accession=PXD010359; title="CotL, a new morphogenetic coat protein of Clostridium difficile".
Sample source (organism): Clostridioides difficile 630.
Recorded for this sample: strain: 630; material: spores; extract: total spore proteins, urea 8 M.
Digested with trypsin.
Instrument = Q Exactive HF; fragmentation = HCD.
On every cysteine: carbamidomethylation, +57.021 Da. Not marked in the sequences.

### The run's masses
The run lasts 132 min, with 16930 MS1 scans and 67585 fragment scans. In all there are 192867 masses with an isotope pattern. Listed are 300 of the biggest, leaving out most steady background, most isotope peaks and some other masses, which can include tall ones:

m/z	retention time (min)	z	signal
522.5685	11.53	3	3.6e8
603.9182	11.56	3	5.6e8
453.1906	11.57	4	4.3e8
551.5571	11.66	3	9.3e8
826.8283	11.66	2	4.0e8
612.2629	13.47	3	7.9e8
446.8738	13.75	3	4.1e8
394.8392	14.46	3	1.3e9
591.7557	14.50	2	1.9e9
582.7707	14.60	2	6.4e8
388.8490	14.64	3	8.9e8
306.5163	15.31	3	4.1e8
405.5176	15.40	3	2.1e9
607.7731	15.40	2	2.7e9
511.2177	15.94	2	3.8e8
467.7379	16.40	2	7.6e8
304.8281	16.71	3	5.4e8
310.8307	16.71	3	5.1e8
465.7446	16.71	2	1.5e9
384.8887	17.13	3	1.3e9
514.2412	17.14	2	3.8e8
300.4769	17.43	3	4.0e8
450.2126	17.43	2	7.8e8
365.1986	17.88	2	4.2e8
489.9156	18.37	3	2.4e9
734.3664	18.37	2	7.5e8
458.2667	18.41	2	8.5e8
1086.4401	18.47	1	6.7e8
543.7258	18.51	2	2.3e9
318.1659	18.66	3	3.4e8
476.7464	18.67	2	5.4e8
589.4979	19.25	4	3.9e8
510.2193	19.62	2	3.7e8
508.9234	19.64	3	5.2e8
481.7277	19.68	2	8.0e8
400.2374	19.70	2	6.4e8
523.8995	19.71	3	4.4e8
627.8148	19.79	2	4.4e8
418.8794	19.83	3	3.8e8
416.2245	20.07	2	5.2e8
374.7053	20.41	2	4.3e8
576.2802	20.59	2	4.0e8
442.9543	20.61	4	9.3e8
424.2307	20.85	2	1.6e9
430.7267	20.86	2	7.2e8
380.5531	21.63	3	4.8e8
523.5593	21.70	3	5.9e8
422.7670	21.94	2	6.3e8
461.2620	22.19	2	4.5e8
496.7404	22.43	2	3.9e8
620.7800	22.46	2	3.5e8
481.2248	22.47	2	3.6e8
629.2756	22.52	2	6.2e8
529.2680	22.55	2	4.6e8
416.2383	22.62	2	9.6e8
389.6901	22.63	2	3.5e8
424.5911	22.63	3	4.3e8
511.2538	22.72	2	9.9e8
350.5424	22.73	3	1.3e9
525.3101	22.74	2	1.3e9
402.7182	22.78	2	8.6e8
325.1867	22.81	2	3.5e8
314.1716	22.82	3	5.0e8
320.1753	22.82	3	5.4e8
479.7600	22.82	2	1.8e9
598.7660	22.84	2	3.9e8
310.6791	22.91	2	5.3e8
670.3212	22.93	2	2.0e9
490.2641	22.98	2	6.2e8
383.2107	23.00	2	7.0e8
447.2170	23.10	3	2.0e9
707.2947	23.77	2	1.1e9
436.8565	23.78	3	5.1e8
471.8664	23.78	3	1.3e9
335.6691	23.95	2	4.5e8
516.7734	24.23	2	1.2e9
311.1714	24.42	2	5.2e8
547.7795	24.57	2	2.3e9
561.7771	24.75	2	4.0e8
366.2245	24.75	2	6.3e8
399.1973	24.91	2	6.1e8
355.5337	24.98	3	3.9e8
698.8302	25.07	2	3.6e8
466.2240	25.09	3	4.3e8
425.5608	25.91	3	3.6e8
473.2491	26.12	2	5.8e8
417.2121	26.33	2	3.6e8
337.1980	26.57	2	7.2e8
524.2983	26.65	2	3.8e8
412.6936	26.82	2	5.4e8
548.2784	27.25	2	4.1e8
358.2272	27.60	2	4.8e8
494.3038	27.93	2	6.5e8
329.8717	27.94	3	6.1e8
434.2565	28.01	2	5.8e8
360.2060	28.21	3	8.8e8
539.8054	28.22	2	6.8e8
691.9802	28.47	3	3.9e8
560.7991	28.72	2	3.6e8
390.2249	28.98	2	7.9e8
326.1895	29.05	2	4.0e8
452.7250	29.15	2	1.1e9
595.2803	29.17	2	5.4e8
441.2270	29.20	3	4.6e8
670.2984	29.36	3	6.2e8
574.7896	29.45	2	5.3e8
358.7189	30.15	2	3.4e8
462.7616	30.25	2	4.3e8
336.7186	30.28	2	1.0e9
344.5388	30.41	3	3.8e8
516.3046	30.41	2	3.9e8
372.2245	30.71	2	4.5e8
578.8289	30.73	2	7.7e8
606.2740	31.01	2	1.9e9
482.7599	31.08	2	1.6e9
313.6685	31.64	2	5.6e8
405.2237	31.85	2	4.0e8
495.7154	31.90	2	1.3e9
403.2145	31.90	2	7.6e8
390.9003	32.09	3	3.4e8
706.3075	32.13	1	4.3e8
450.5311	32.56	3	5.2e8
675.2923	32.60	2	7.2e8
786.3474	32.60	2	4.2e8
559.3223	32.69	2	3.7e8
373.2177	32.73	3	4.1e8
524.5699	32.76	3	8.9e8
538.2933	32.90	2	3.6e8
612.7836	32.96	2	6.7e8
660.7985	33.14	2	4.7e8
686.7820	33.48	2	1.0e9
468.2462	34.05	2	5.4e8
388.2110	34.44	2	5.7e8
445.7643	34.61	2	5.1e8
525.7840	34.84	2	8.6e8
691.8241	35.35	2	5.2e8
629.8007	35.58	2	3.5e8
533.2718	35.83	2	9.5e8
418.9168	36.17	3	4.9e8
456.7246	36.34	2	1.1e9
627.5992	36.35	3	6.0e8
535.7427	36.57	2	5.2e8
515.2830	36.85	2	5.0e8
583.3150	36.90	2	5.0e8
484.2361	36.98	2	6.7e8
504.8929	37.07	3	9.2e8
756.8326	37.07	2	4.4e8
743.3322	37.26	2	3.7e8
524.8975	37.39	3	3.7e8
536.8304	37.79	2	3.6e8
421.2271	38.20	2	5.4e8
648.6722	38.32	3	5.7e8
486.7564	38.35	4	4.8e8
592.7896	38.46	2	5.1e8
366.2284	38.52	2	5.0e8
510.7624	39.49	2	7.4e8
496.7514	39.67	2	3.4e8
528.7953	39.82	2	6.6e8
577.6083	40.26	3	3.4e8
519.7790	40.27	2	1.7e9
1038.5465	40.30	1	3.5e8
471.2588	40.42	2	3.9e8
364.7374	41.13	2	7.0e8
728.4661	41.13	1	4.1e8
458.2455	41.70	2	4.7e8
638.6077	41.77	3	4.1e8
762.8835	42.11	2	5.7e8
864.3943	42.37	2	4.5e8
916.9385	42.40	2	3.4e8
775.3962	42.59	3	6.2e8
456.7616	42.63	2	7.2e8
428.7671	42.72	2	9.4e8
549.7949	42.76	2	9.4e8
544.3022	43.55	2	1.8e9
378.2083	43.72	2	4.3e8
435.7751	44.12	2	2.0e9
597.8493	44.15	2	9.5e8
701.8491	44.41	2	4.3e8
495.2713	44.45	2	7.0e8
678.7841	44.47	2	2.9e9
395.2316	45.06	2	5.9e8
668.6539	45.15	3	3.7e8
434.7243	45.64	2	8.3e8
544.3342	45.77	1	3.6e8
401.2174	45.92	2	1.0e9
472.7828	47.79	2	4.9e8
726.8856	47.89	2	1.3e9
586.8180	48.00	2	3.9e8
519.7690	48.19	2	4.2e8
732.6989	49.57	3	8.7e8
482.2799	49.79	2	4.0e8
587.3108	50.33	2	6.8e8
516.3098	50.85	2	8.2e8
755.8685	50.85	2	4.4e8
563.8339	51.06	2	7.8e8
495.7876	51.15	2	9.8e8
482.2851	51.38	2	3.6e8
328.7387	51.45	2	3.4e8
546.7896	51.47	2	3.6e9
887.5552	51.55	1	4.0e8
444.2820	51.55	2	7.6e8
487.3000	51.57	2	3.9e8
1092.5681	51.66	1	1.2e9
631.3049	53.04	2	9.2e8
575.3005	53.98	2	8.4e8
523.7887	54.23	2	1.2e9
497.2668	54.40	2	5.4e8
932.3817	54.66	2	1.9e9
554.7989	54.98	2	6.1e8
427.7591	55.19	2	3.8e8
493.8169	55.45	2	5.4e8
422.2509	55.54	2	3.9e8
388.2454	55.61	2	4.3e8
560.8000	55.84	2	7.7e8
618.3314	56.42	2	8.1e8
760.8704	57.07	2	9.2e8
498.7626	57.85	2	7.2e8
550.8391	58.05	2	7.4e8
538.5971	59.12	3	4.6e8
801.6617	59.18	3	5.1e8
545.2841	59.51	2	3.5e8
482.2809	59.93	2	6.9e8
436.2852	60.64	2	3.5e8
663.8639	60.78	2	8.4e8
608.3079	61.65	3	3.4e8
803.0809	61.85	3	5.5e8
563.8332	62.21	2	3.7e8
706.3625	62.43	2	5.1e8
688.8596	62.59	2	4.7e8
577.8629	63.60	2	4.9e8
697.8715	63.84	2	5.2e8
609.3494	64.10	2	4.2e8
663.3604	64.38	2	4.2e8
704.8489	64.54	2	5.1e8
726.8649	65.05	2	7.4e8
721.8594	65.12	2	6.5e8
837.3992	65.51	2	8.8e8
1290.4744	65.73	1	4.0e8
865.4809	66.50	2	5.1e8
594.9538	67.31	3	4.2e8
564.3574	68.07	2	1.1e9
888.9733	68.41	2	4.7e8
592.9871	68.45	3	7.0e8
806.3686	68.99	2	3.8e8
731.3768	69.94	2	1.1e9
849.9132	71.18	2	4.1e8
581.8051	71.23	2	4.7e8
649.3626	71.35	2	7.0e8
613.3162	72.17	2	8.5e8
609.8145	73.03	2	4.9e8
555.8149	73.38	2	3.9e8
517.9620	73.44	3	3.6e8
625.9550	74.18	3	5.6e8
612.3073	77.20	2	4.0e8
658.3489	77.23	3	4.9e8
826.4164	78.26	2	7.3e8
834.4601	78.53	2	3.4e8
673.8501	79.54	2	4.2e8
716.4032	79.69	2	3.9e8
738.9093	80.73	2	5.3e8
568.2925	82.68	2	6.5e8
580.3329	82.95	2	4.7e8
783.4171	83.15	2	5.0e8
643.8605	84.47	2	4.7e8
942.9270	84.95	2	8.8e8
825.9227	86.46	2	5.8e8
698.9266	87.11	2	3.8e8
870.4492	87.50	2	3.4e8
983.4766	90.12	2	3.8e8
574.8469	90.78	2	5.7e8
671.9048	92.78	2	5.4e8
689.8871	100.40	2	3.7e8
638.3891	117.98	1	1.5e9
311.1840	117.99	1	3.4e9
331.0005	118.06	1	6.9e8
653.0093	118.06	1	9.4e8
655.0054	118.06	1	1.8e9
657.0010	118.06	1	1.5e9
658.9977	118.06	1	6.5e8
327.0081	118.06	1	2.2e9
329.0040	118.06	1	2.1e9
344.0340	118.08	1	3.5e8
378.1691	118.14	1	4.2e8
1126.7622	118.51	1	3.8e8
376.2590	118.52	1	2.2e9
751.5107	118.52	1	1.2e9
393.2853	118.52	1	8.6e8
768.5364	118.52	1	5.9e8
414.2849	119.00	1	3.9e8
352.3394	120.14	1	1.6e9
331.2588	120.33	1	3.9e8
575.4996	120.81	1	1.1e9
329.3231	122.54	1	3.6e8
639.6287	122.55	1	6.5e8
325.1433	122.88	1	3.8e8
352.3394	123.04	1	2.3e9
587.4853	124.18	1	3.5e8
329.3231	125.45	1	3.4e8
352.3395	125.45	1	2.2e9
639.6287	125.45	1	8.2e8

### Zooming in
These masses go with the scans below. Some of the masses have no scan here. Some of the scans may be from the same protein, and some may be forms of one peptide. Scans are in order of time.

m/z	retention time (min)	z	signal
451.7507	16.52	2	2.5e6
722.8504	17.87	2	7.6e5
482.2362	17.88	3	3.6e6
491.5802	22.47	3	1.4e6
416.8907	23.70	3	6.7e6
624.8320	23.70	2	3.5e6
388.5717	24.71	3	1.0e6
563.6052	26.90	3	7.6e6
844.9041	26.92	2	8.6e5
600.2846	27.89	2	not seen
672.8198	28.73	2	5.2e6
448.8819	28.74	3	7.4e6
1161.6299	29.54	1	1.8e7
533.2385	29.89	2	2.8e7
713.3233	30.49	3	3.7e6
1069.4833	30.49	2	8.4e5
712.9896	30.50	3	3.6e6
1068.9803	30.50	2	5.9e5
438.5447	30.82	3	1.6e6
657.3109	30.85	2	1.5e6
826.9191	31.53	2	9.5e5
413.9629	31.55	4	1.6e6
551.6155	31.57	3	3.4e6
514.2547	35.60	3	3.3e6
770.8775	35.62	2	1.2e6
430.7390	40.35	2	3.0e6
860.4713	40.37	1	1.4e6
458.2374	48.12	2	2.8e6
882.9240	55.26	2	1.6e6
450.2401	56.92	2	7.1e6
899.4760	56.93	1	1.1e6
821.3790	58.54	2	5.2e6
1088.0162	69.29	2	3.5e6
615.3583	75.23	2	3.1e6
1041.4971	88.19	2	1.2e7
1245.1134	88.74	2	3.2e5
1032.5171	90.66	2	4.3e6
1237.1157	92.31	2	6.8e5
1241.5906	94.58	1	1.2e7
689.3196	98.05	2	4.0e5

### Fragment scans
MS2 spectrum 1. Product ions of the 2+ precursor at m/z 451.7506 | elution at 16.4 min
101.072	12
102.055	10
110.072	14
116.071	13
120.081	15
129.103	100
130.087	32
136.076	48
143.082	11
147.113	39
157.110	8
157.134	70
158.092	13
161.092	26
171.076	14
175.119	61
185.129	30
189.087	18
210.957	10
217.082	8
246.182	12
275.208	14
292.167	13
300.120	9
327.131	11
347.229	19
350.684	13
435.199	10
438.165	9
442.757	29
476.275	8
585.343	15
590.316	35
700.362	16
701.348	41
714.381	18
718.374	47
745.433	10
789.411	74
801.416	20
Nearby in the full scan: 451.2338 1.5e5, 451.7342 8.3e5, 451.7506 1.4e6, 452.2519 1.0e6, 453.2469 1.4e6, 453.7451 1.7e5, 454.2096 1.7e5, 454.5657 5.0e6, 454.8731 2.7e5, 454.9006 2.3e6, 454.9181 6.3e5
Match: LAQNETVK (very high, 99%)
From: Amidophosphoribosyltransferase (purF, Q18CV9)
Ions assigned:
ion	m/z
y1	147.113
y2	246.182
y3	347.229
y4	476.275
y5	590.316
y6	718.374
y7	789.411
b2	185.129
y1-H2O	129.103
y1-NH3	130.087
y6-H2O	700.362
y6-NH3	701.348
y6-H2O(2+)	350.684
a2	157.134
immonium Q	101.072
immonium E	102.055

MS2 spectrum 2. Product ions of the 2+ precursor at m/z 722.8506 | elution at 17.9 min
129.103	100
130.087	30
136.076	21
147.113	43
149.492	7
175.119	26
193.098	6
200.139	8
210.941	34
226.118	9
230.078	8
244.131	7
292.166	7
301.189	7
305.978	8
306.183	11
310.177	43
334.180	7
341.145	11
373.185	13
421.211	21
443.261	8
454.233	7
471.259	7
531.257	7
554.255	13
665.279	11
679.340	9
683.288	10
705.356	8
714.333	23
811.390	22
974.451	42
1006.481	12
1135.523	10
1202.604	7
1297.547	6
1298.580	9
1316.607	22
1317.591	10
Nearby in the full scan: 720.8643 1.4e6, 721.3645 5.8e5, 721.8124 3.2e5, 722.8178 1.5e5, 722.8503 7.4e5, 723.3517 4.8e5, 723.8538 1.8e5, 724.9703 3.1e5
Match: KDNIYKEDEYK (very high, 99%)
From: Uncharacterized protein (CD630_14630, Q18BY4)
Ions assigned:
ion	m/z
y1	147.113
y2	310.177
y4	554.255
y5	683.288
y6	811.390
y7	974.451
y10	1316.607
b2	244.131
b4	471.259
b8	1006.481
b9	1135.523
b10	1298.580
y1-H2O	129.103
y1-NH3	130.087
y2-H2O	292.166
y3-H2O	421.211
y5-H2O	665.279
b2-H2O	226.118
b3-NH3	341.145
b4-NH3	454.233
a4	443.261
prec-NH3(2+)	714.333
internal DN	230.078
immonium Y	136.076

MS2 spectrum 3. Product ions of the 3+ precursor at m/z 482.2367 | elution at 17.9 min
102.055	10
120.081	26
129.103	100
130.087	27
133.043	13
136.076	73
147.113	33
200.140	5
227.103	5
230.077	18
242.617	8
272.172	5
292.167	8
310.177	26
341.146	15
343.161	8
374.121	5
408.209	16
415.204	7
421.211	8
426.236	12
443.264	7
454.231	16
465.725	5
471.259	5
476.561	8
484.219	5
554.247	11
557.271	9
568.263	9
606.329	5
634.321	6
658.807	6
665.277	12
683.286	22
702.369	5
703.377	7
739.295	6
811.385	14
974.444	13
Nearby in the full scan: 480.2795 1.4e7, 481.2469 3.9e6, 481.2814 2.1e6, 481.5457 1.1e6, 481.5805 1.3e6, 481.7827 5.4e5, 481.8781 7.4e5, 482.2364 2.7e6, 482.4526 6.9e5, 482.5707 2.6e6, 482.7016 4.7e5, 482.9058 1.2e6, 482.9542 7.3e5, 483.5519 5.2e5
The same neutral mass as scan 2, in a different charge state and at about the same time. Recurring here: that scan's b4, y1, y2, y4, y5, y6 and y7.
Match: KDNIYKEDEYK (very high, 99%)
From: Uncharacterized protein (CD630_14630, Q18BY4)
Ions assigned:
ion	m/z
y1	147.113
y2	310.177
y4	554.247
y5	683.286
y6	811.385
y7	974.444
y10(2+)	658.807
b4	471.259
b5	634.321
b9(2+)	568.263
y1-H2O	129.103
y1-NH3	130.087
y2-H2O	292.167
y3-H2O	421.211
y5-H2O	665.277
b2-NH3	227.103
b3-NH3	341.146
b4-NH3	454.231
a4	443.264
a5	606.329
prec-NH3(3+)	476.561
internal DN	230.077
internal DNI	343.161
internal EDE	374.121
immonium E	102.055
immonium Y	136.076

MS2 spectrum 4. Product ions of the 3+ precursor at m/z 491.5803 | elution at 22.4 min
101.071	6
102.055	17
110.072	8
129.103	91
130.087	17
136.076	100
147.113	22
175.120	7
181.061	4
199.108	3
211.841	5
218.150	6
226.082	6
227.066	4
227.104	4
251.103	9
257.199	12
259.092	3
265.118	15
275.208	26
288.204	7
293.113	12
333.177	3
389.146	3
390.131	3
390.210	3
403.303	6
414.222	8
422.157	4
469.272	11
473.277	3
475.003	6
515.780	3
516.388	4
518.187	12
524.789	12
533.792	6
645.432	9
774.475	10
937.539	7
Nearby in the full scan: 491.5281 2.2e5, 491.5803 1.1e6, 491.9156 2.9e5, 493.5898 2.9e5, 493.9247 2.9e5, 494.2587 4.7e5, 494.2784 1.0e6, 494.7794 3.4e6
Match: QDYEYEELKKK (very high, 99%)
From: Uncharacterized protein (CD630_14630, Q18BY4)
Ions assigned:
ion	m/z
y1	147.113
y2	275.208
y3	403.303
y4	516.388
y5	645.432
y6	774.475
y7	937.539
y7(2+)	469.272
y8(2+)	533.792
y1-H2O	129.103
y1-NH3	130.087
y2-H2O	257.199
y8-H2O(2+)	524.789
b2-H2O	226.082
b2-NH3	227.066
b3-H2O	389.146
b3-NH3	390.131
b4-H2O	518.187
a1	101.071
internal EE	259.092
internal YE-CO	265.118
internal YE	293.113
internal EYE	422.157
immonium E	102.055
immonium Y	136.076

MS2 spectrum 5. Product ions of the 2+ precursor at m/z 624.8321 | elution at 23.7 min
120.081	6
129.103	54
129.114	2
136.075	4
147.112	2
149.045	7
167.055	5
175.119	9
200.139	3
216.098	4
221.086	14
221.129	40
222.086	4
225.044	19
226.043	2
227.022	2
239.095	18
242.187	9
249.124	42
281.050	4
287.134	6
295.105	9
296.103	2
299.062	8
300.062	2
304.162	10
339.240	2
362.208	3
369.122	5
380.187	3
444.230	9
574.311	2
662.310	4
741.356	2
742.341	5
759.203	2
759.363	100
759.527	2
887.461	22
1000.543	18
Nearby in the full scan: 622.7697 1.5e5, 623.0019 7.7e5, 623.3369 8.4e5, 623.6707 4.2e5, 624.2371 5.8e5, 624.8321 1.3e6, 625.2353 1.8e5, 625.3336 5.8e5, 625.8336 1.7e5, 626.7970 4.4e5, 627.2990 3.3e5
Match: TFIKPTQEER (very high, 99%)
From: Amidophosphoribosyltransferase (purF, Q18CV9)
Ions assigned:
ion	m/z
y1	175.119
y2	304.162
y5	662.310
y6	759.363
y6(2+)	380.187
y7	887.461
y7(2+)	444.230
y8	1000.543
y9(2+)	574.311
b2	249.124
b3	362.208
y2-NH3	287.134
y6-H2O	741.356
y6-NH3	742.341
a2	221.129
internal IK	242.187
internal IKP	339.240
immonium F	120.081
immonium R	129.114

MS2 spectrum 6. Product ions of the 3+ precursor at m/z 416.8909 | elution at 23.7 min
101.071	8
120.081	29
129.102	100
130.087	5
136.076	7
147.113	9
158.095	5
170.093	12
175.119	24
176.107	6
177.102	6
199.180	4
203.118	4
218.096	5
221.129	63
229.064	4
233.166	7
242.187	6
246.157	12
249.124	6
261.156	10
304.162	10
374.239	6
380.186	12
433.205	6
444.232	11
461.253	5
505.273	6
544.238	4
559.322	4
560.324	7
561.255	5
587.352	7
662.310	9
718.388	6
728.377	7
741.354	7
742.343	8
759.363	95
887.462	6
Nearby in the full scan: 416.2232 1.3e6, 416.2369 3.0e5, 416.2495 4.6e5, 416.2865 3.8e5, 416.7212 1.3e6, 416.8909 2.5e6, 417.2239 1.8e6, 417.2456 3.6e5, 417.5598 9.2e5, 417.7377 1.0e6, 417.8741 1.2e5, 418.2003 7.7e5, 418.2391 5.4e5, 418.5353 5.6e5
The same neutral mass as scan 5, in a different charge state and at about the same time. Recurring here: that scan's b2, y1, y2, y5, y6, y6(2+), y7 and y7(2+).
Match: TFIKPTQEER (very high, 99%)
From: Amidophosphoribosyltransferase (purF, Q18CV9)
Ions assigned:
ion	m/z
y1	175.119
y2	304.162
y3	433.205
y5	662.310
y6	759.363
y6(2+)	380.186
y7	887.462
y7(2+)	444.232
b2	249.124
b5	587.352
y1-NH3	158.095
y4-NH3	544.238
y6-H2O	741.354
y6-NH3	742.343
a2	221.129
internal IK	242.187
immonium Q	101.071
immonium F	120.081

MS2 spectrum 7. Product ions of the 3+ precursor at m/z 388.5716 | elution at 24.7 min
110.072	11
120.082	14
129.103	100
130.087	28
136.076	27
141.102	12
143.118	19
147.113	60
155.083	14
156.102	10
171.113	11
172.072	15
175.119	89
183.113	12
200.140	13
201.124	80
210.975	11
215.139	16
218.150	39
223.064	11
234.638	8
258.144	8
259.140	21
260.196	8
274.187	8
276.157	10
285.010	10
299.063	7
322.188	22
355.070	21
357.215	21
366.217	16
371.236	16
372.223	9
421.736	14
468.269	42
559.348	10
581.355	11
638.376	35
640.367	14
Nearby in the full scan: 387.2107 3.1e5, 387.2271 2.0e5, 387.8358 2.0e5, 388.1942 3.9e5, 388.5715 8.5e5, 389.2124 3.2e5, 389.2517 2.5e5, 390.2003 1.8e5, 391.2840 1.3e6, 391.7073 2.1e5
Match: LKGNIGIGHVR (very high, 99%)
From: Amidophosphoribosyltransferase (purF, Q18CV9)
Ions assigned:
ion	m/z
y1	175.119
y2	274.187
y4	468.269
y4(2+)	234.638
y5	581.355
y6	638.376
b3-H2O(2+)	141.102
immonium H	110.072

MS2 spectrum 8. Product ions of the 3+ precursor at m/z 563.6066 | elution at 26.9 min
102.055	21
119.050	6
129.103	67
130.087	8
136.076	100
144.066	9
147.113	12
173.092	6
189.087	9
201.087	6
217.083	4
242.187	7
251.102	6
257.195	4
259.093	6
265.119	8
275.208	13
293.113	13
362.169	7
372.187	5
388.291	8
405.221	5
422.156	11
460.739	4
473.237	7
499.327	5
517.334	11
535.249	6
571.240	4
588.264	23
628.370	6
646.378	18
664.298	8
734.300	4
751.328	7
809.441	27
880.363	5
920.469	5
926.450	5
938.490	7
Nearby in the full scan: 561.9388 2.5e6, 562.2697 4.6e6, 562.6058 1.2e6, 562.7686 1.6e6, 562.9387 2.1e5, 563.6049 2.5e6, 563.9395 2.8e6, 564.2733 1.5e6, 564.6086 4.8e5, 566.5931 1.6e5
Match: DTKQDYEYEELKK (very high, 99%)
From: Uncharacterized protein (CD630_14630, Q18BY4)
Ions assigned:
ion	m/z
y1	147.113
y2	275.208
y3	388.291
y4	517.334
y5	646.378
y6	809.441
y6(2+)	405.221
y7	938.490
b2	217.083
b3(2+)	173.092
b4	473.237
b5	588.264
b6	751.328
b7	880.363
y1-H2O	129.103
y1-NH3	130.087
y4-H2O	499.327
y5-H2O	628.370
y7-H2O	920.469
y7-H2O(2+)	460.739
y10-NH3(2+)	664.298
b5-NH3	571.240
b6-NH3	734.300
a2	189.087
internal LK	242.187
internal EE	259.093
internal YE-CO	265.119
internal YE	293.113
internal KQD	372.187
internal EYE	422.156
internal KQDY	535.249
immonium E	102.055
immonium Y	136.076

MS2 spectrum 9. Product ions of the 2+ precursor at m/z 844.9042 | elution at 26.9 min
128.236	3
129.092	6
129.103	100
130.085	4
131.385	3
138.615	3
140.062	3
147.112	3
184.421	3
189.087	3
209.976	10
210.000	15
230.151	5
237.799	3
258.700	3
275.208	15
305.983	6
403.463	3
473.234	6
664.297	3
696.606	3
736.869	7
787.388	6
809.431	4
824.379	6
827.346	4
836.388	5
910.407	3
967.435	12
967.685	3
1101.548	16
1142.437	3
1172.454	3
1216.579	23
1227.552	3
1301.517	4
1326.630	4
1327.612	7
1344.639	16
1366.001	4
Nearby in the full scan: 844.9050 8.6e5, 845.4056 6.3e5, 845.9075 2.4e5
Same neutral mass as scan 8, in a different charge state and at about the same time. The peaks in common include that scan's b4, y1, y2 and y6.
Match: DTKQDYEYEELKK (very high, 99%)
From: Uncharacterized protein (CD630_14630, Q18BY4)
Ions assigned:
ion	m/z
y1	147.112
y2	275.208
y6	809.431
y8	1101.548
y9	1216.579
y10	1344.639
y11(2+)	736.869
y12(2+)	787.388
b4	473.234
b9	1172.454
b10	1301.517
y1-H2O	129.103
y1-NH3	130.085
y10-H2O	1326.630
y10-NH3	1327.612
y10-NH3(2+)	664.297
a2	189.087
prec-NH3(2+)	836.388

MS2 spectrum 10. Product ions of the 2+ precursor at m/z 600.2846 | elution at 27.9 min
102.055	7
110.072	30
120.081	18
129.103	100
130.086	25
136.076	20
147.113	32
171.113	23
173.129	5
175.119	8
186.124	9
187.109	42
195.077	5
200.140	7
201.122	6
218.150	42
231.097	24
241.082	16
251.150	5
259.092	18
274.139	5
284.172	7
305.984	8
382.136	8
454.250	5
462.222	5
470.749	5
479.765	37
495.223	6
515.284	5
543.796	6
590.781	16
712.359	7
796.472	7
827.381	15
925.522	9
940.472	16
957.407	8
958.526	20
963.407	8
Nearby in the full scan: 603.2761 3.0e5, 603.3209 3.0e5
Match: EELDLHEDAK as its M+1 isotope (low, 50%); else EEIDLHEDAK as its M+1 isotope (low, 50%)
From: Uncharacterized protein (CD630_14630, Q18BY4)
Ions assigned, assuming the first:
ion	m/z
y1	147.113
y2	218.150
y4	462.222
y6	712.359
y7	827.381
y8	940.472
y8(2+)	470.749
b2	259.092
y1-H2O	129.103
y1-NH3	130.086
y2-H2O	200.140
y2-NH3	201.122
b2-H2O	241.082
b8-H2O	963.407
a1	102.055
a2	231.097
prec-H2O(2+)	590.781
internal LH	251.150
internal HED	382.136
internal DLHE	495.223
immonium H	110.072

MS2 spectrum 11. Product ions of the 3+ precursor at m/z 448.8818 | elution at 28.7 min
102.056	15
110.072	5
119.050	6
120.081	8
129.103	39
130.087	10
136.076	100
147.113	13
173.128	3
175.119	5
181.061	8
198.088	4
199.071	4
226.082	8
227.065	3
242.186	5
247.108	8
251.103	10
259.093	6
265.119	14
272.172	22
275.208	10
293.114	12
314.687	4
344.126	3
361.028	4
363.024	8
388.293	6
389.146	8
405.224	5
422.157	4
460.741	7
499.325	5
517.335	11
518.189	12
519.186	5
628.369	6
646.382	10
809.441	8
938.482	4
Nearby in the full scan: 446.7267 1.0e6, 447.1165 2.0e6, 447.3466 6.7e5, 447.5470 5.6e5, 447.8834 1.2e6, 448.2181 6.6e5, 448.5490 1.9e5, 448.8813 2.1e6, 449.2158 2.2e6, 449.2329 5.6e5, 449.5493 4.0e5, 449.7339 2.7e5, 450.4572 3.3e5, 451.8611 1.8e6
Compared with scan 4, this peptide measures about 128.10 Da lighter. Recurring here: that scan's y1 and y2. Shifted by that mass, divided by the ion's charge: scan 4's y4 to 388.293 (y3 here), y5 to 517.335 (y4 here), y6 to 646.382 (y5 here), y7 to 809.441 (y6 here), y7(2+) to 405.224 (y6(2+) here).
Match: QDYEYEELKK (very high, 99%)
From: Uncharacterized protein (CD630_14630, Q18BY4)
Ions assigned:
ion	m/z
y1	147.113
y2	275.208
y3	388.293
y4	517.335
y5	646.382
y6	809.441
y6(2+)	405.224
y7	938.482
y1-H2O	129.103
y1-NH3	130.087
y4-H2O	499.325
y5-H2O	628.369
y5-H2O(2+)	314.687
y7-H2O(2+)	460.741
b2-H2O	226.082
b2-NH3	227.065
b3-H2O	389.146
b4-H2O	518.189
internal LK	242.186
internal EE	259.093
internal YE-CO	265.119
internal YE	293.114
internal EYE	422.157
immonium E	102.056
immonium Y	136.076

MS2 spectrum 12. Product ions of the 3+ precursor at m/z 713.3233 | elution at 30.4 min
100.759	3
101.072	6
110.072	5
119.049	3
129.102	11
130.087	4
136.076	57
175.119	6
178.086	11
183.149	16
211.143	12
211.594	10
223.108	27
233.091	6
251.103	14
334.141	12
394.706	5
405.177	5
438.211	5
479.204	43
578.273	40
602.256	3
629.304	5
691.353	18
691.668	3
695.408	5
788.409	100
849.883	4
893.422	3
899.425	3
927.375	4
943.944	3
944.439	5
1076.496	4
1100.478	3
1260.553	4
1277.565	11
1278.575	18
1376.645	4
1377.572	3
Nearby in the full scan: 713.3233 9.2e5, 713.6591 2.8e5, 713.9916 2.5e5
Match: YSTAGGSHVSNCQPLVGSCR as its M+1 isotope (very high, 99%)
From: Amidophosphoribosyltransferase (purF, Q18CV9)
Ions assigned:
ion	m/z
y1	175.119
y3(2+)	211.594
y4	479.204
y5	578.273
y6	691.353
y7	788.409
y7(2+)	394.706
y9	1076.496
y11	1277.565
y12	1376.645
y17(2+)	893.422
y18(2+)	943.944
b2	251.103
y8-NH3	899.425
y11-NH3	1260.553
b2-H2O	233.091
b3-H2O	334.141
b4-H2O	405.177
b12-H2O(2+)	602.256
b17-NH3(2+)	849.883
a2	223.108
internal PL-CO	183.149
internal PL	211.143
internal HVSN	438.211
immonium Q	101.072
immonium H	110.072
immonium Y	136.076
y18(2+) M+1	944.439
y11 M+1	1278.575

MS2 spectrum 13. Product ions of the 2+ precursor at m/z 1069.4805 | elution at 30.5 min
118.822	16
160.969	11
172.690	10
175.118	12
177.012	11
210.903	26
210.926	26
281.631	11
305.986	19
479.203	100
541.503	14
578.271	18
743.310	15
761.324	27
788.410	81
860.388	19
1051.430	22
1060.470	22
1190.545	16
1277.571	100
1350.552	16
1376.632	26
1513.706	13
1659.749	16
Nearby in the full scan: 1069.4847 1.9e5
Match: YSTAGGSHVSNCQPLVGSCR as its M+1 isotope (high, 90%)
From: Amidophosphoribosyltransferase (purF, Q18CV9)
Ions assigned:
ion	m/z
y1	175.118
y4	479.203
y5	578.271
y7	788.410
y10	1190.545
y11	1277.571
y12	1376.632
y13	1513.706
b8	761.324
b9	860.388
b8-H2O	743.310
prec-NH3(2+)	1060.470

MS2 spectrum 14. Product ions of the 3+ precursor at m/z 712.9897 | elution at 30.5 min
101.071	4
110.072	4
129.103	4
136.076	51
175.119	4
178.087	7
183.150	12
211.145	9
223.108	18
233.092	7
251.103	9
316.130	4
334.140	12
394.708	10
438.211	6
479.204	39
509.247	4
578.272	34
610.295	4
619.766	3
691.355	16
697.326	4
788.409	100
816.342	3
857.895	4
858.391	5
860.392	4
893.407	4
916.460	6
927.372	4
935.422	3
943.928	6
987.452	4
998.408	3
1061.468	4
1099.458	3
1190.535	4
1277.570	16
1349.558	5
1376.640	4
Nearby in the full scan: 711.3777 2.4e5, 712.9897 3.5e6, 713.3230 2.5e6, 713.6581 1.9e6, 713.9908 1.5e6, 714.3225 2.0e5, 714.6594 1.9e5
Match: YSTAGGSHVSNCQPLVGSCR (very high, 99%)
From: Amidophosphoribosyltransferase (purF, Q18CV9)
Ions assigned:
ion	m/z
y1	175.119
y4	479.204
y5	578.272
y6	691.355
y7	788.409
y7(2+)	394.708
y8	916.460
y10	1190.535
y11	1277.570
y12	1376.640
y16(2+)	857.895
y17(2+)	893.407
y18(2+)	943.928
y19(2+)	987.452
b2	251.103
b9	860.392
b11	1061.468
b13	1349.558
b17(2+)	858.391
y18-NH3(2+)	935.422
b2-H2O	233.092
b3-H2O	334.140
a2	223.108
internal PL-CO	183.150
internal PL	211.145
internal HVSN	438.211
immonium Q	101.071
immonium H	110.072
immonium Y	136.076

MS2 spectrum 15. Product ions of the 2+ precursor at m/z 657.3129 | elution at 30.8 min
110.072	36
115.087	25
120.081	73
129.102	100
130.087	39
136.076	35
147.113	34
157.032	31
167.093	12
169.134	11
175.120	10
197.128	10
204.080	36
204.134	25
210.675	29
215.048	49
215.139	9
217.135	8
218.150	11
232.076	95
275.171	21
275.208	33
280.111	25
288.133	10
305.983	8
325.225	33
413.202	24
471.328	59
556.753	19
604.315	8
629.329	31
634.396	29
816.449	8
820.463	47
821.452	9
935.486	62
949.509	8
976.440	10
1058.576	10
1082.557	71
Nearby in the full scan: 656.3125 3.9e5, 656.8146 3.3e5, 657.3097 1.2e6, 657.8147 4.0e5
Match: ACFDGEYPVKK (very high, 99%)
From: Amidophosphoribosyltransferase (purF, Q18CV9)
Ions assigned:
ion	m/z
y1	147.113
y2	275.208
y4	471.328
y5	634.396
y7	820.463
y8	935.486
y9	1082.557
b2	232.076
y1-H2O	129.102
y1-NH3	130.087
a2	204.080
internal PV-CO	169.134
internal PV	197.128
internal PVK	325.225
immonium F	120.081
immonium Y	136.076

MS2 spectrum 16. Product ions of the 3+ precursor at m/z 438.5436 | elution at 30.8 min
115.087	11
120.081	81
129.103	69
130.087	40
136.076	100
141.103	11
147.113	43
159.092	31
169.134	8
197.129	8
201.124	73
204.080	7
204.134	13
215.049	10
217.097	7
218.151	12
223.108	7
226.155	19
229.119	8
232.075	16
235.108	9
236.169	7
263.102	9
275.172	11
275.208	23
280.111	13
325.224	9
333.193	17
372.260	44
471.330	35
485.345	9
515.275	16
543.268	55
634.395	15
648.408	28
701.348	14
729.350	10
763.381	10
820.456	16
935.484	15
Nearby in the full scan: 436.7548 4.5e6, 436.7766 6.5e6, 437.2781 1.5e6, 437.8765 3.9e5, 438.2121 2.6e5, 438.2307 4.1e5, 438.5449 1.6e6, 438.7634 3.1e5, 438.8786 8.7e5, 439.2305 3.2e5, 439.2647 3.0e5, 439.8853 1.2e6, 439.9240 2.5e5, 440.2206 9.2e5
The same neutral mass as scan 15, at another charge and at about the same time. Recurring here: that scan's b2, y1, y2, y4, y5, y7 and y8.
Match: ACFDGEYPVKK (very high, 99%)
From: Amidophosphoribosyltransferase (purF, Q18CV9)
Ions assigned:
ion	m/z
y1	147.113
y2	275.208
y4	471.330
y4(2+)	236.169
y5	634.395
y7	820.456
y8	935.484
b2	232.075
y1-H2O	129.103
y1-NH3	130.087
a2	204.080
internal PV-CO	169.134
internal PV	197.129
internal FD-CO	235.108
internal FD	263.102
internal PVK	325.224
immonium F	120.081
immonium Y	136.076

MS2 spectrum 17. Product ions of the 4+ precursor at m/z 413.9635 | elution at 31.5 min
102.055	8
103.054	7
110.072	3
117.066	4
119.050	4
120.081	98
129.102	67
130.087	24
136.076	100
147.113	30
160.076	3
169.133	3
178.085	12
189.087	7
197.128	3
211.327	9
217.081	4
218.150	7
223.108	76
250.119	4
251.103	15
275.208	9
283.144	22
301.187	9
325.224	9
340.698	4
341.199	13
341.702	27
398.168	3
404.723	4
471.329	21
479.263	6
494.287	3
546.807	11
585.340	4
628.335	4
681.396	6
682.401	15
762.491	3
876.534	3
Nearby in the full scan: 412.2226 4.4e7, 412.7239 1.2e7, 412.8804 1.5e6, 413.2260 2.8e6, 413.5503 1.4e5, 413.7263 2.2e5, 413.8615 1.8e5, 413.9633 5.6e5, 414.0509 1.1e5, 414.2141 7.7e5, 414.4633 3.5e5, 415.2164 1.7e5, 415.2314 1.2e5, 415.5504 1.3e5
Match: SYFYSENYKPVKK (very high, 99%)
From: Amidophosphoribosyltransferase (purF, Q18CV9)
Ions assigned:
ion	m/z
y1	147.113
y2	275.208
y4	471.329
y6	762.491
y7	876.534
y9(2+)	546.807
y10(2+)	628.335
b2	251.103
b3	398.168
y1-H2O	129.102
y1-NH3	130.087
y8-H2O(2+)	494.287
a2	223.108
internal PV-CO	169.133
internal SE-CO	189.087
internal PV	197.128
internal SE	217.081
internal KPV	325.224
immonium E	102.055
immonium F	120.081
immonium Y	136.076

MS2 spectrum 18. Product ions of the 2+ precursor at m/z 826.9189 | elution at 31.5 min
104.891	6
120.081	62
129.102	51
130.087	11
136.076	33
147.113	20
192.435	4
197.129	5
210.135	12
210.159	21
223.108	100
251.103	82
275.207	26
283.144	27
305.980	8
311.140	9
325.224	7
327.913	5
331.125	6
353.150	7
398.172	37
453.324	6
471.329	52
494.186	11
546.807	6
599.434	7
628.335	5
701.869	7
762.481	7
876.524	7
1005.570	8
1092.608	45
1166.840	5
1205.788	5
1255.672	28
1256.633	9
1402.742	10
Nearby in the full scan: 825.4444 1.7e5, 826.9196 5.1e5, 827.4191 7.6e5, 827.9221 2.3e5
Same neutral mass as scan 17, in a different charge state and at about the same time. Recurring here: that scan's b3, y1, y2, y4, y6, y7, y9(2+) and y10(2+).
Match: SYFYSENYKPVKK (very high, 99%)
From: Amidophosphoribosyltransferase (purF, Q18CV9)
Ions assigned:
ion	m/z
y1	147.113
y2	275.207
y4	471.329
y5	599.434
y6	762.481
y7	876.524
y8	1005.570
y9	1092.608
y9(2+)	546.807
y10	1255.672
y10(2+)	628.335
y11	1402.742
y11(2+)	701.869
b2	251.103
b3	398.172
y1-H2O	129.102
y1-NH3	130.087
a2	223.108
internal PV	197.129
internal YF-CO	283.144
internal YF	311.140
internal KPV	325.224
internal SEN	331.125
internal YSEN	494.186
immonium F	120.081
immonium Y	136.076

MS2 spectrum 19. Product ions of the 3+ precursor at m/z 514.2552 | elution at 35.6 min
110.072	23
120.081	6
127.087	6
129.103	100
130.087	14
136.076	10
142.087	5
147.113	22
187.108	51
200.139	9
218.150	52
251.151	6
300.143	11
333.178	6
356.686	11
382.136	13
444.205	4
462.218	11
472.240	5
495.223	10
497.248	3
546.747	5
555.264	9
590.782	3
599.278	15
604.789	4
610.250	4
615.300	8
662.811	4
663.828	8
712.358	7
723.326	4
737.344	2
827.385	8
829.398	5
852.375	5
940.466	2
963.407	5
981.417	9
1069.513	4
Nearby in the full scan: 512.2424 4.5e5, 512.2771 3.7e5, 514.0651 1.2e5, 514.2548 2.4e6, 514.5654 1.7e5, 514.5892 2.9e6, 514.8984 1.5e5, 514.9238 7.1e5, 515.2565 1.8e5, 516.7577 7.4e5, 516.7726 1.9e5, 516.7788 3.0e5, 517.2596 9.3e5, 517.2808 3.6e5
Match: DVKEELDLHEDAK (low, 50%); else DVKEEIDLHEDAK (low, 50%)
From: Uncharacterized protein (CD630_14630, Q18BY4)
Ions assigned, assuming the first:
ion	m/z
y1	147.113
y2	218.150
y3	333.178
y4	462.218
y5	599.278
y5(2+)	300.143
y6	712.358
y6(2+)	356.686
y7	827.385
y8	940.466
y9	1069.513
y11(2+)	663.828
b4	472.240
b7	829.398
b10(2+)	604.789
y1-H2O	129.103
y1-NH3	130.087
y2-H2O	200.139
y4-H2O	444.205
y10-H2O(2+)	590.782
a2	187.108
internal LH	251.151
internal HED	382.136
internal DLHE	495.223
immonium H	110.072

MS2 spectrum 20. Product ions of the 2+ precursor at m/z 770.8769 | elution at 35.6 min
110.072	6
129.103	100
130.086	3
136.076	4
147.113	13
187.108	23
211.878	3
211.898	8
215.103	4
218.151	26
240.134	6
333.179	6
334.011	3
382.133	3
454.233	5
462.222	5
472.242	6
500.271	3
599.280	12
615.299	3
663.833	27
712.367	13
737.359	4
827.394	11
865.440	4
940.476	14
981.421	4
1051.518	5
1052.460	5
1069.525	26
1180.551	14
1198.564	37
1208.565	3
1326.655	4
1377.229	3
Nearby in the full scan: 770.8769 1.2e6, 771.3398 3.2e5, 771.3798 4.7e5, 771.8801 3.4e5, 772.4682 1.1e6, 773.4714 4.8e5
Match: DVKEELDLHEDAK (low, 50%); else DVKEEIDLHEDAK (low, 50%)
From: Uncharacterized protein (CD630_14630, Q18BY4)
Ions assigned, assuming the first:
ion	m/z
y1	147.113
y2	218.151
y3	333.179
y4	462.222
y5	599.280
y6	712.367
y7	827.394
y8	940.476
y9	1069.525
y10	1198.564
y11	1326.655
y11(2+)	663.833
b2	215.103
b4	472.242
b10	1208.565
y1-H2O	129.103
y1-NH3	130.086
y9-H2O	1051.518
y10-H2O	1180.551
b4-H2O	454.233
a2	187.108
internal KEEL	500.271
immonium H	110.072

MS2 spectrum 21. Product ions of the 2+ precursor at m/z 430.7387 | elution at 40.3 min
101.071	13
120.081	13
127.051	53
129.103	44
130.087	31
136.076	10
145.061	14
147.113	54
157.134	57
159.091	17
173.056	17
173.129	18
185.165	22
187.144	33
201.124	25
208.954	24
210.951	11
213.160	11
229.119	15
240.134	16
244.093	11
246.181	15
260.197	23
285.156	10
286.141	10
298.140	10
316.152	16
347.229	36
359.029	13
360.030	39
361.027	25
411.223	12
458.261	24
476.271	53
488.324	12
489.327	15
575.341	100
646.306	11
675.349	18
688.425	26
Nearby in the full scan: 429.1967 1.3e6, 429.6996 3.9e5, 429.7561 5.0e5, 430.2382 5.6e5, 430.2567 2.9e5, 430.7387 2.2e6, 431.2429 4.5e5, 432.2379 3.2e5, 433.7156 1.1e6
Match: GDIVESLK (very high, 98%)
From: Amidophosphoribosyltransferase (purF, Q18CV9)
Ions assigned:
ion	m/z
y1	147.113
y2	260.197
y3	347.229
y4	476.271
y5	575.341
y6	688.425
b2	173.056
b3	286.141
y1-H2O	129.103
y1-NH3	130.087
y4-H2O	458.261
a2	145.061
internal VES-H2O	298.140
internal VES	316.152

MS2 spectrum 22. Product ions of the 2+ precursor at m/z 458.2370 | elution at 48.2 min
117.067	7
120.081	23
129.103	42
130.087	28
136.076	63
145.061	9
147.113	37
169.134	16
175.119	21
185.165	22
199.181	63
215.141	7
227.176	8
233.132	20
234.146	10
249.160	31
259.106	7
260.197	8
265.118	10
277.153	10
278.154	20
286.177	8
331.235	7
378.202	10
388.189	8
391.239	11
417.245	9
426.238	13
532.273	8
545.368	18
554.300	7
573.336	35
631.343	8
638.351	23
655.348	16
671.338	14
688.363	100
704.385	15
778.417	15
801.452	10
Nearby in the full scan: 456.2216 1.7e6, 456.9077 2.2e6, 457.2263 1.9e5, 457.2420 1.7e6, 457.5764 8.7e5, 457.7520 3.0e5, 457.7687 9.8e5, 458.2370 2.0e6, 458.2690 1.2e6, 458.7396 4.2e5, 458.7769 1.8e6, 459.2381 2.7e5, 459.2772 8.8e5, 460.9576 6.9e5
Match: M[Oxidation]LTYLMK (very high, 99%)
From: Uncharacterized protein (CD630_14630, Q18BY4)
Ions assigned:
ion	m/z
y1	147.113
y2	278.154
y3	391.239
y4	554.300
y5	655.348
y1-H2O	129.103
y1-NH3	130.087
a2	233.132
prec-CH4SO(2+)	426.238
internal LTY	378.202
immonium Y	136.076

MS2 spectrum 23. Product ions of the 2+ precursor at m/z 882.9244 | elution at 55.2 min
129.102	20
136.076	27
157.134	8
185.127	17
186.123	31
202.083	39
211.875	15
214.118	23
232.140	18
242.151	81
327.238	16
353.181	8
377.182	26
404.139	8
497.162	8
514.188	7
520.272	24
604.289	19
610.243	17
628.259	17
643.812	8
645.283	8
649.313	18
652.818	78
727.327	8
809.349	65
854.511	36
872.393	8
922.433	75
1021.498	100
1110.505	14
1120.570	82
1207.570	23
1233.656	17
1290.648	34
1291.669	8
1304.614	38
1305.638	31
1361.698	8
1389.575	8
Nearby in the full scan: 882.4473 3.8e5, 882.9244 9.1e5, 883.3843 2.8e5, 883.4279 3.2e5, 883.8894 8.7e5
Match: SNSDAGLVVICENTTGK (very high, 99%)
From: Uncharacterized protein (CD630_23000, Q185H3)
Ions assigned:
ion	m/z
y5	520.272
y6	649.313
y7	809.349
y8	922.433
y9	1021.498
y10	1120.570
y11	1233.656
y12	1290.648
y13	1361.698
b2	202.083
b4	404.139
b7	645.283
y1-H2O	129.102
y2-H2O	186.123
b6-H2O	514.188
b7-NH3	628.259
b8-NH3	727.327
internal AGL	242.151

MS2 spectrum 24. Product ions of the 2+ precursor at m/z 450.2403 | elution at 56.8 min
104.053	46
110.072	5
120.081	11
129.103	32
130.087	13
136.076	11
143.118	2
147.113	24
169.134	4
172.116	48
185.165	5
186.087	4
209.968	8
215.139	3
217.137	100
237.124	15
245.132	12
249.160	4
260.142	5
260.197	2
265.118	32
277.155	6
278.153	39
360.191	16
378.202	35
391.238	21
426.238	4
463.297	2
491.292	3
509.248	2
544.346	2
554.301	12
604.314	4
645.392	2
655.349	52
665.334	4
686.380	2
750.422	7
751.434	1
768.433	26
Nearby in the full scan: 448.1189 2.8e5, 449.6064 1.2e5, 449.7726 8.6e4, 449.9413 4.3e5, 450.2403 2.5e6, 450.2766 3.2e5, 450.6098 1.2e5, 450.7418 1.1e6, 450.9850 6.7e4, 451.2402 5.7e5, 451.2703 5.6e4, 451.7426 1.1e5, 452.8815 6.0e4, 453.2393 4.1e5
Against scan 22, the neutral mass is about 15.99 Da lighter. Shared peaks include that scan's y1, y2, y3, y4 and y5.
Match: MLTYLMK (very high, 99%)
From: Uncharacterized protein (CD630_14630, Q18BY4)
Ions assigned:
ion	m/z
y1	147.113
y2	278.153
y3	391.238
y4	554.301
y5	655.349
y6	768.433
b2	245.132
b4	509.248
y1-H2O	129.103
y1-NH3	130.087
y2-H2O	260.142
y6-H2O	750.422
b5-H2O	604.314
a2	217.137
internal LT	215.139
internal TY-CO	237.124
internal YL-CO	249.160
internal TY	265.118
internal YL	277.155
internal LTY-H2O	360.191
internal LTY	378.202
immonium M	104.053
immonium Y	136.076

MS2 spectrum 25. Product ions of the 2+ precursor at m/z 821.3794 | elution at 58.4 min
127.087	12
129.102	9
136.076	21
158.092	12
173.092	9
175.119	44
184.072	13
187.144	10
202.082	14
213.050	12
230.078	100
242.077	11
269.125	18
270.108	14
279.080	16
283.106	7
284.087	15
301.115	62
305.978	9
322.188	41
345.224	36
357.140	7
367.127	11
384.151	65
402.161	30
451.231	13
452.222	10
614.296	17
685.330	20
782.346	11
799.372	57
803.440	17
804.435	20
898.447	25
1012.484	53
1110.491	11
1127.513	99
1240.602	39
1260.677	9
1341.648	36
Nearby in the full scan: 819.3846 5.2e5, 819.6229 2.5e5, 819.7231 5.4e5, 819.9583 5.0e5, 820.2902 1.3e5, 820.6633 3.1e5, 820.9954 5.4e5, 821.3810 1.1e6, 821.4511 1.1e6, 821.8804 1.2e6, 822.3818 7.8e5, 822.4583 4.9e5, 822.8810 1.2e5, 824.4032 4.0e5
Match: NDATIDNVNAYEFR (very high, 99%)
From: Amidophosphoribosyltransferase (purF, Q18CV9)
Ions assigned:
ion	m/z
y1	175.119
y2	322.188
y3	451.231
y4	614.296
y5	685.330
y6	799.372
y7	898.447
y8	1012.484
y9	1127.513
y10	1240.602
y11	1341.648
b2	230.078
b3	301.115
b4	402.161
y1-NH3	158.092
y6-NH3	782.346
y9-NH3	1110.491
b2-NH3	213.050
b3-H2O	283.106
b3-NH3	284.087
b4-H2O	384.151
a2	202.082
internal AT	173.092
immonium Y	136.076

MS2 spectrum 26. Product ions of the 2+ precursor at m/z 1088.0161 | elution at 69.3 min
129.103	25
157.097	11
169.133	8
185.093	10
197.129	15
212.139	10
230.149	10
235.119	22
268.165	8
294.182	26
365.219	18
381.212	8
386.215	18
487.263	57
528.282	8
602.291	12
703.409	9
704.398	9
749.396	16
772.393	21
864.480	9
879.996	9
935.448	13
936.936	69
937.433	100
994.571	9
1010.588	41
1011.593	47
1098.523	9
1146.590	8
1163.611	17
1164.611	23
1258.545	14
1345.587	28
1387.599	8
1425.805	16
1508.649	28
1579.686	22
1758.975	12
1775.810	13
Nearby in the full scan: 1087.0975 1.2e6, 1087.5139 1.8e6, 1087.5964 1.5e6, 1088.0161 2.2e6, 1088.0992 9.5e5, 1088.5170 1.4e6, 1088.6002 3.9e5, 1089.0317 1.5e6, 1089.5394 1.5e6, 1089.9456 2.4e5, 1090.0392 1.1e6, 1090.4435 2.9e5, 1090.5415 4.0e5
Match: ITSPPVAYSCYYGIDTPNR as its M+1 isotope (very high, 99%)
From: Amidophosphoribosyltransferase (purF, Q18CV9)
Ions assigned:
ion	m/z
y3	386.215
y4	487.263
y5	602.291
y7	772.393
y9	1098.523
y10	1258.545
y11	1345.587
y12	1508.649
y13	1579.686
y15	1775.810
y16(2+)	936.936
b2-H2O	197.129
b4-H2O	381.212
internal SP-CO	157.097
internal SP	185.093
internal PVA	268.165
internal PPV	294.182
internal PPVA	365.219
internal PPVAY	528.282
y16(2+) M+1	937.433

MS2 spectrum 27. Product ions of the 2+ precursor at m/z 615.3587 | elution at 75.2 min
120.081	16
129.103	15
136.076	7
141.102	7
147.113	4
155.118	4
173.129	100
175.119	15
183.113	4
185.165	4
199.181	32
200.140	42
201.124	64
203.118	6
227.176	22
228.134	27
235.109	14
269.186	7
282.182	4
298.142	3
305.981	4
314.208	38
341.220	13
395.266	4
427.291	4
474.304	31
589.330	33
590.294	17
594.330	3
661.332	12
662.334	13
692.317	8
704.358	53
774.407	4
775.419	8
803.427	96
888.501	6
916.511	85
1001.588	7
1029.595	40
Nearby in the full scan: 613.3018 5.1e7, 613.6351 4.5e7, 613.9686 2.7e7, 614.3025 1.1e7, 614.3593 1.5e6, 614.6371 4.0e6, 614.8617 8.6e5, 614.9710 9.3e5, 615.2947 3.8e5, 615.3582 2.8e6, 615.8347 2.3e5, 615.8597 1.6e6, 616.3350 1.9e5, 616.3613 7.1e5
Match: SIILVDDSIVR (very high, 99%)
From: Amidophosphoribosyltransferase (purF, Q18CV9)
Ions assigned:
ion	m/z
y1	175.119
y4	474.304
y5	589.330
y6	704.358
y7	803.427
y8	916.511
y9	1029.595
b2	201.124
b3	314.208
b4	427.291
b2-H2O	183.113
a2	173.129
internal II-CO	199.181
internal II	227.176

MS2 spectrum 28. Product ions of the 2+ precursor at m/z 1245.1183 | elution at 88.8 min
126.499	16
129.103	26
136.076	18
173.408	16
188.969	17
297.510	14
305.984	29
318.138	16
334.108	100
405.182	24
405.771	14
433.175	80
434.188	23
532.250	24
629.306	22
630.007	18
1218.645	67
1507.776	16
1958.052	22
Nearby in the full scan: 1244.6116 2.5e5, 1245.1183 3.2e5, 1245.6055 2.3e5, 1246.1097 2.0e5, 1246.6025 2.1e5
Match: ADM[Oxidation]VVPVPDSGWPGAIGYANASGLK as its M+1 isotope (low, 60%)
From: Amidophosphoribosyltransferase (purF, Q18CV9), if the peptide is right
Ions assigned:
ion	m/z
y13	1218.645
b3	334.108
b4	433.175
b5	532.250
b6	629.306
y1-H2O	129.103
a4	405.182
immonium Y	136.076

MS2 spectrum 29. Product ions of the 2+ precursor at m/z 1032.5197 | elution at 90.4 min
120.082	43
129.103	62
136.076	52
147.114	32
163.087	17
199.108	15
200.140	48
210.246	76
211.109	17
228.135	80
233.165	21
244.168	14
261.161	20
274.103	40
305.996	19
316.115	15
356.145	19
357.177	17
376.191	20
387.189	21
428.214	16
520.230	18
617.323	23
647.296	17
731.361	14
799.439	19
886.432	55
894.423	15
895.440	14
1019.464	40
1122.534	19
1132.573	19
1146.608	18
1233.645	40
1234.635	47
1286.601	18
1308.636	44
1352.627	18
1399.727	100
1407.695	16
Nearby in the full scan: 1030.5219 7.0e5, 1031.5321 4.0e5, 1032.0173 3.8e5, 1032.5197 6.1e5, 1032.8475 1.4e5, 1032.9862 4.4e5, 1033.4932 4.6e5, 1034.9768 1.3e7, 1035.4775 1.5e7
Match: NLEADLVSVDIYNLENNK as its M+1 isotope (very high, 99%)
From: Uncharacterized protein (CD630_23000, Q185H3)
Ions assigned:
ion	m/z
y1	147.114
y2	261.161
y5	617.323
y6	731.361
y7	894.423
y9	1122.534
y11	1308.636
y12	1407.695
b2	228.135
b3	357.177
b4	428.214
y1-H2O	129.103
b2-NH3	211.109
a2	200.140
internal EAD	316.115
immonium Y	136.076

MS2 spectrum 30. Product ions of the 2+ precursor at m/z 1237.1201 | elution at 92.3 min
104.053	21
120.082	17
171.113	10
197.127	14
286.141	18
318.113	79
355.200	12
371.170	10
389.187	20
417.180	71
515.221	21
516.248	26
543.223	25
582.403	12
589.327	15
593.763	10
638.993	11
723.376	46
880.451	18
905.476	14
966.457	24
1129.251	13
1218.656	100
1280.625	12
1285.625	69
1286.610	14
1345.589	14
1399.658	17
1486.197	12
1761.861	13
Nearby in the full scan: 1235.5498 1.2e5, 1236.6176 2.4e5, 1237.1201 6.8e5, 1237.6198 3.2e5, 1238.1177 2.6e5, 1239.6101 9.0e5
Match: ADMVVPVPDSGWPGAIGYANASGLK as its M+1 isotope (high, 90%)
From: Amidophosphoribosyltransferase (purF, Q18CV9)
Ions assigned:
ion	m/z
y6	589.327
y9	880.451
y13	1218.656
b3	318.113
b4	417.180
b5	516.248
a4	389.187
internal IG	171.113
internal VP	197.127
internal PDSGW	543.223
immonium M	104.053

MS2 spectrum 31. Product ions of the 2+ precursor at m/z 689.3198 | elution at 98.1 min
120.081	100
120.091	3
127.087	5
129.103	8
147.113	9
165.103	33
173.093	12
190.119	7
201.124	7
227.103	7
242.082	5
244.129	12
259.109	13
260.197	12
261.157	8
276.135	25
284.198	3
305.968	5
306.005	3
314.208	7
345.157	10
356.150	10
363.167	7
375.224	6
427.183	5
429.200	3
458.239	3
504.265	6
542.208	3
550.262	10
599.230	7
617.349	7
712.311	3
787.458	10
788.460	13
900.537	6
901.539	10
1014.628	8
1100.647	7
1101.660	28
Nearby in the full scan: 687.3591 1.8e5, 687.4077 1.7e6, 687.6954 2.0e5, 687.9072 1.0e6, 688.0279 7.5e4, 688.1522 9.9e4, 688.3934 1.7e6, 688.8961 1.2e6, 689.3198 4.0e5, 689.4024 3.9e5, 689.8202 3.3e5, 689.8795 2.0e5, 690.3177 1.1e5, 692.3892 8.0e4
Match: no confident match
A peptide near this m/z would explain some peaks: FQSLLVAIEDLK (2+, m/z 688.39): y1 147.113, y2 260.197, b2 276.135, b3 363.167, y3 375.224, y4 504.265, y5 617.349, y7 787.458, y8 900.537

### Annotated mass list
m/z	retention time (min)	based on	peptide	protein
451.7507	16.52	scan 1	LAQNETVK	purF
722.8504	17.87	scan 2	KDNIYKEDEYK	Uncharacterized protein (Q18BY4)
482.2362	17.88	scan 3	KDNIYKEDEYK	Uncharacterized protein (Q18BY4)
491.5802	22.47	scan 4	QDYEYEELKKK	Uncharacterized protein (Q18BY4)
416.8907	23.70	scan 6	TFIKPTQEER	purF
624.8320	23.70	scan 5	TFIKPTQEER	purF
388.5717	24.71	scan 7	LKGNIGIGHVR	purF
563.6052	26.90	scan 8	DTKQDYEYEELKK	Uncharacterized protein (Q18BY4)
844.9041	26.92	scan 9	DTKQDYEYEELKK	Uncharacterized protein (Q18BY4)
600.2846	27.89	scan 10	EELDLHEDAK as its M+1 isotope (I or L uncertain)	Uncharacterized protein (Q18BY4)
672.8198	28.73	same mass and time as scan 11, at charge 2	QDYEYEELKK	Uncharacterized protein (Q18BY4)
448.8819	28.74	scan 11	QDYEYEELKK	Uncharacterized protein (Q18BY4)
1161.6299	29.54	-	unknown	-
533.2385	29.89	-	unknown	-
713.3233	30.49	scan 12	YSTAGGSHVSNCQPLVGSCR as its M+1 isotope	purF
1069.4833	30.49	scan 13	YSTAGGSHVSNCQPLVGSCR as its M+1 isotope	purF
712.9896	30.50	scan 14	YSTAGGSHVSNCQPLVGSCR	purF
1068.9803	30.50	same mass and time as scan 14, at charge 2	YSTAGGSHVSNCQPLVGSCR	purF
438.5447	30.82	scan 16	ACFDGEYPVKK	purF
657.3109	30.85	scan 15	ACFDGEYPVKK	purF
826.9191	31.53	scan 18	SYFYSENYKPVKK	purF
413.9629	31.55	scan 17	SYFYSENYKPVKK	purF
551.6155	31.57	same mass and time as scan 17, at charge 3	SYFYSENYKPVKK	purF
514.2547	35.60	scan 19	DVKEELDLHEDAK (I or L uncertain)	Uncharacterized protein (Q18BY4)
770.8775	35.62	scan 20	DVKEELDLHEDAK (I or L uncertain)	Uncharacterized protein (Q18BY4)
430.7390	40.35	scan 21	GDIVESLK	purF
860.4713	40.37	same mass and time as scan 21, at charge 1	GDIVESLK	purF
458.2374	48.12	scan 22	M[Oxidation]LTYLMK	Uncharacterized protein (Q18BY4)
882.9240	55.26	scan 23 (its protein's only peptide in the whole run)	SNSDAGLVVICENTTGK	Uncharacterized protein (Q185H3) (rests on one peptide)
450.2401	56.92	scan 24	MLTYLMK	Uncharacterized protein (Q18BY4)
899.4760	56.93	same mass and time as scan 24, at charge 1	MLTYLMK	Uncharacterized protein (Q18BY4)
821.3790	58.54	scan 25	NDATIDNVNAYEFR	purF
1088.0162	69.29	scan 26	ITSPPVAYSCYYGIDTPNR as its M+1 isotope	purF
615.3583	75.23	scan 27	SIILVDDSIVR	purF
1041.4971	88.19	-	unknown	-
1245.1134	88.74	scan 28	ADM[Oxidation]VVPVPDSGWPGAIGYANASGLK as its M+1 isotope (uncertain)	purF, if the peptide is right
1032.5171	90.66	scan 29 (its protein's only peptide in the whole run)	NLEADLVSVDIYNLENNK as its M+1 isotope	Uncharacterized protein (Q185H3) (rests on one peptide)
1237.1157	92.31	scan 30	ADMVVPVPDSGWPGAIGYANASGLK as its M+1 isotope	purF
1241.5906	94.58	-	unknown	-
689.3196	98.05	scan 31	unknown	-

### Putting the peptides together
- Scans 1, 5, 6, 7, 12, 13, 14, 15, 16, 17, 18, 21, 25, 26, 27 and 30: 11 peptides of Amidophosphoribosyltransferase (purF, Q18CV9). These scans cover residues 63-93, 141-148, 224-236, 248-261, 268-300, 314-323, 342-352, 375-393 and 436-446 of its 455 residues. Scan 28 may belong here too.
- Scans 2, 3, 4, 8, 9, 10, 11, 19, 20, 22 and 24: 7 peptides of Uncharacterized protein (CD630_14630, Q18BY4). These scans cover residues 1-7, 76-89 and 120-143 of its 148 residues.
- Scans 23 and 29: 2 peptides of Uncharacterized protein (CD630_23000, Q185H3). These scans cover residues 25-42 and 56-72 of its 110 residues.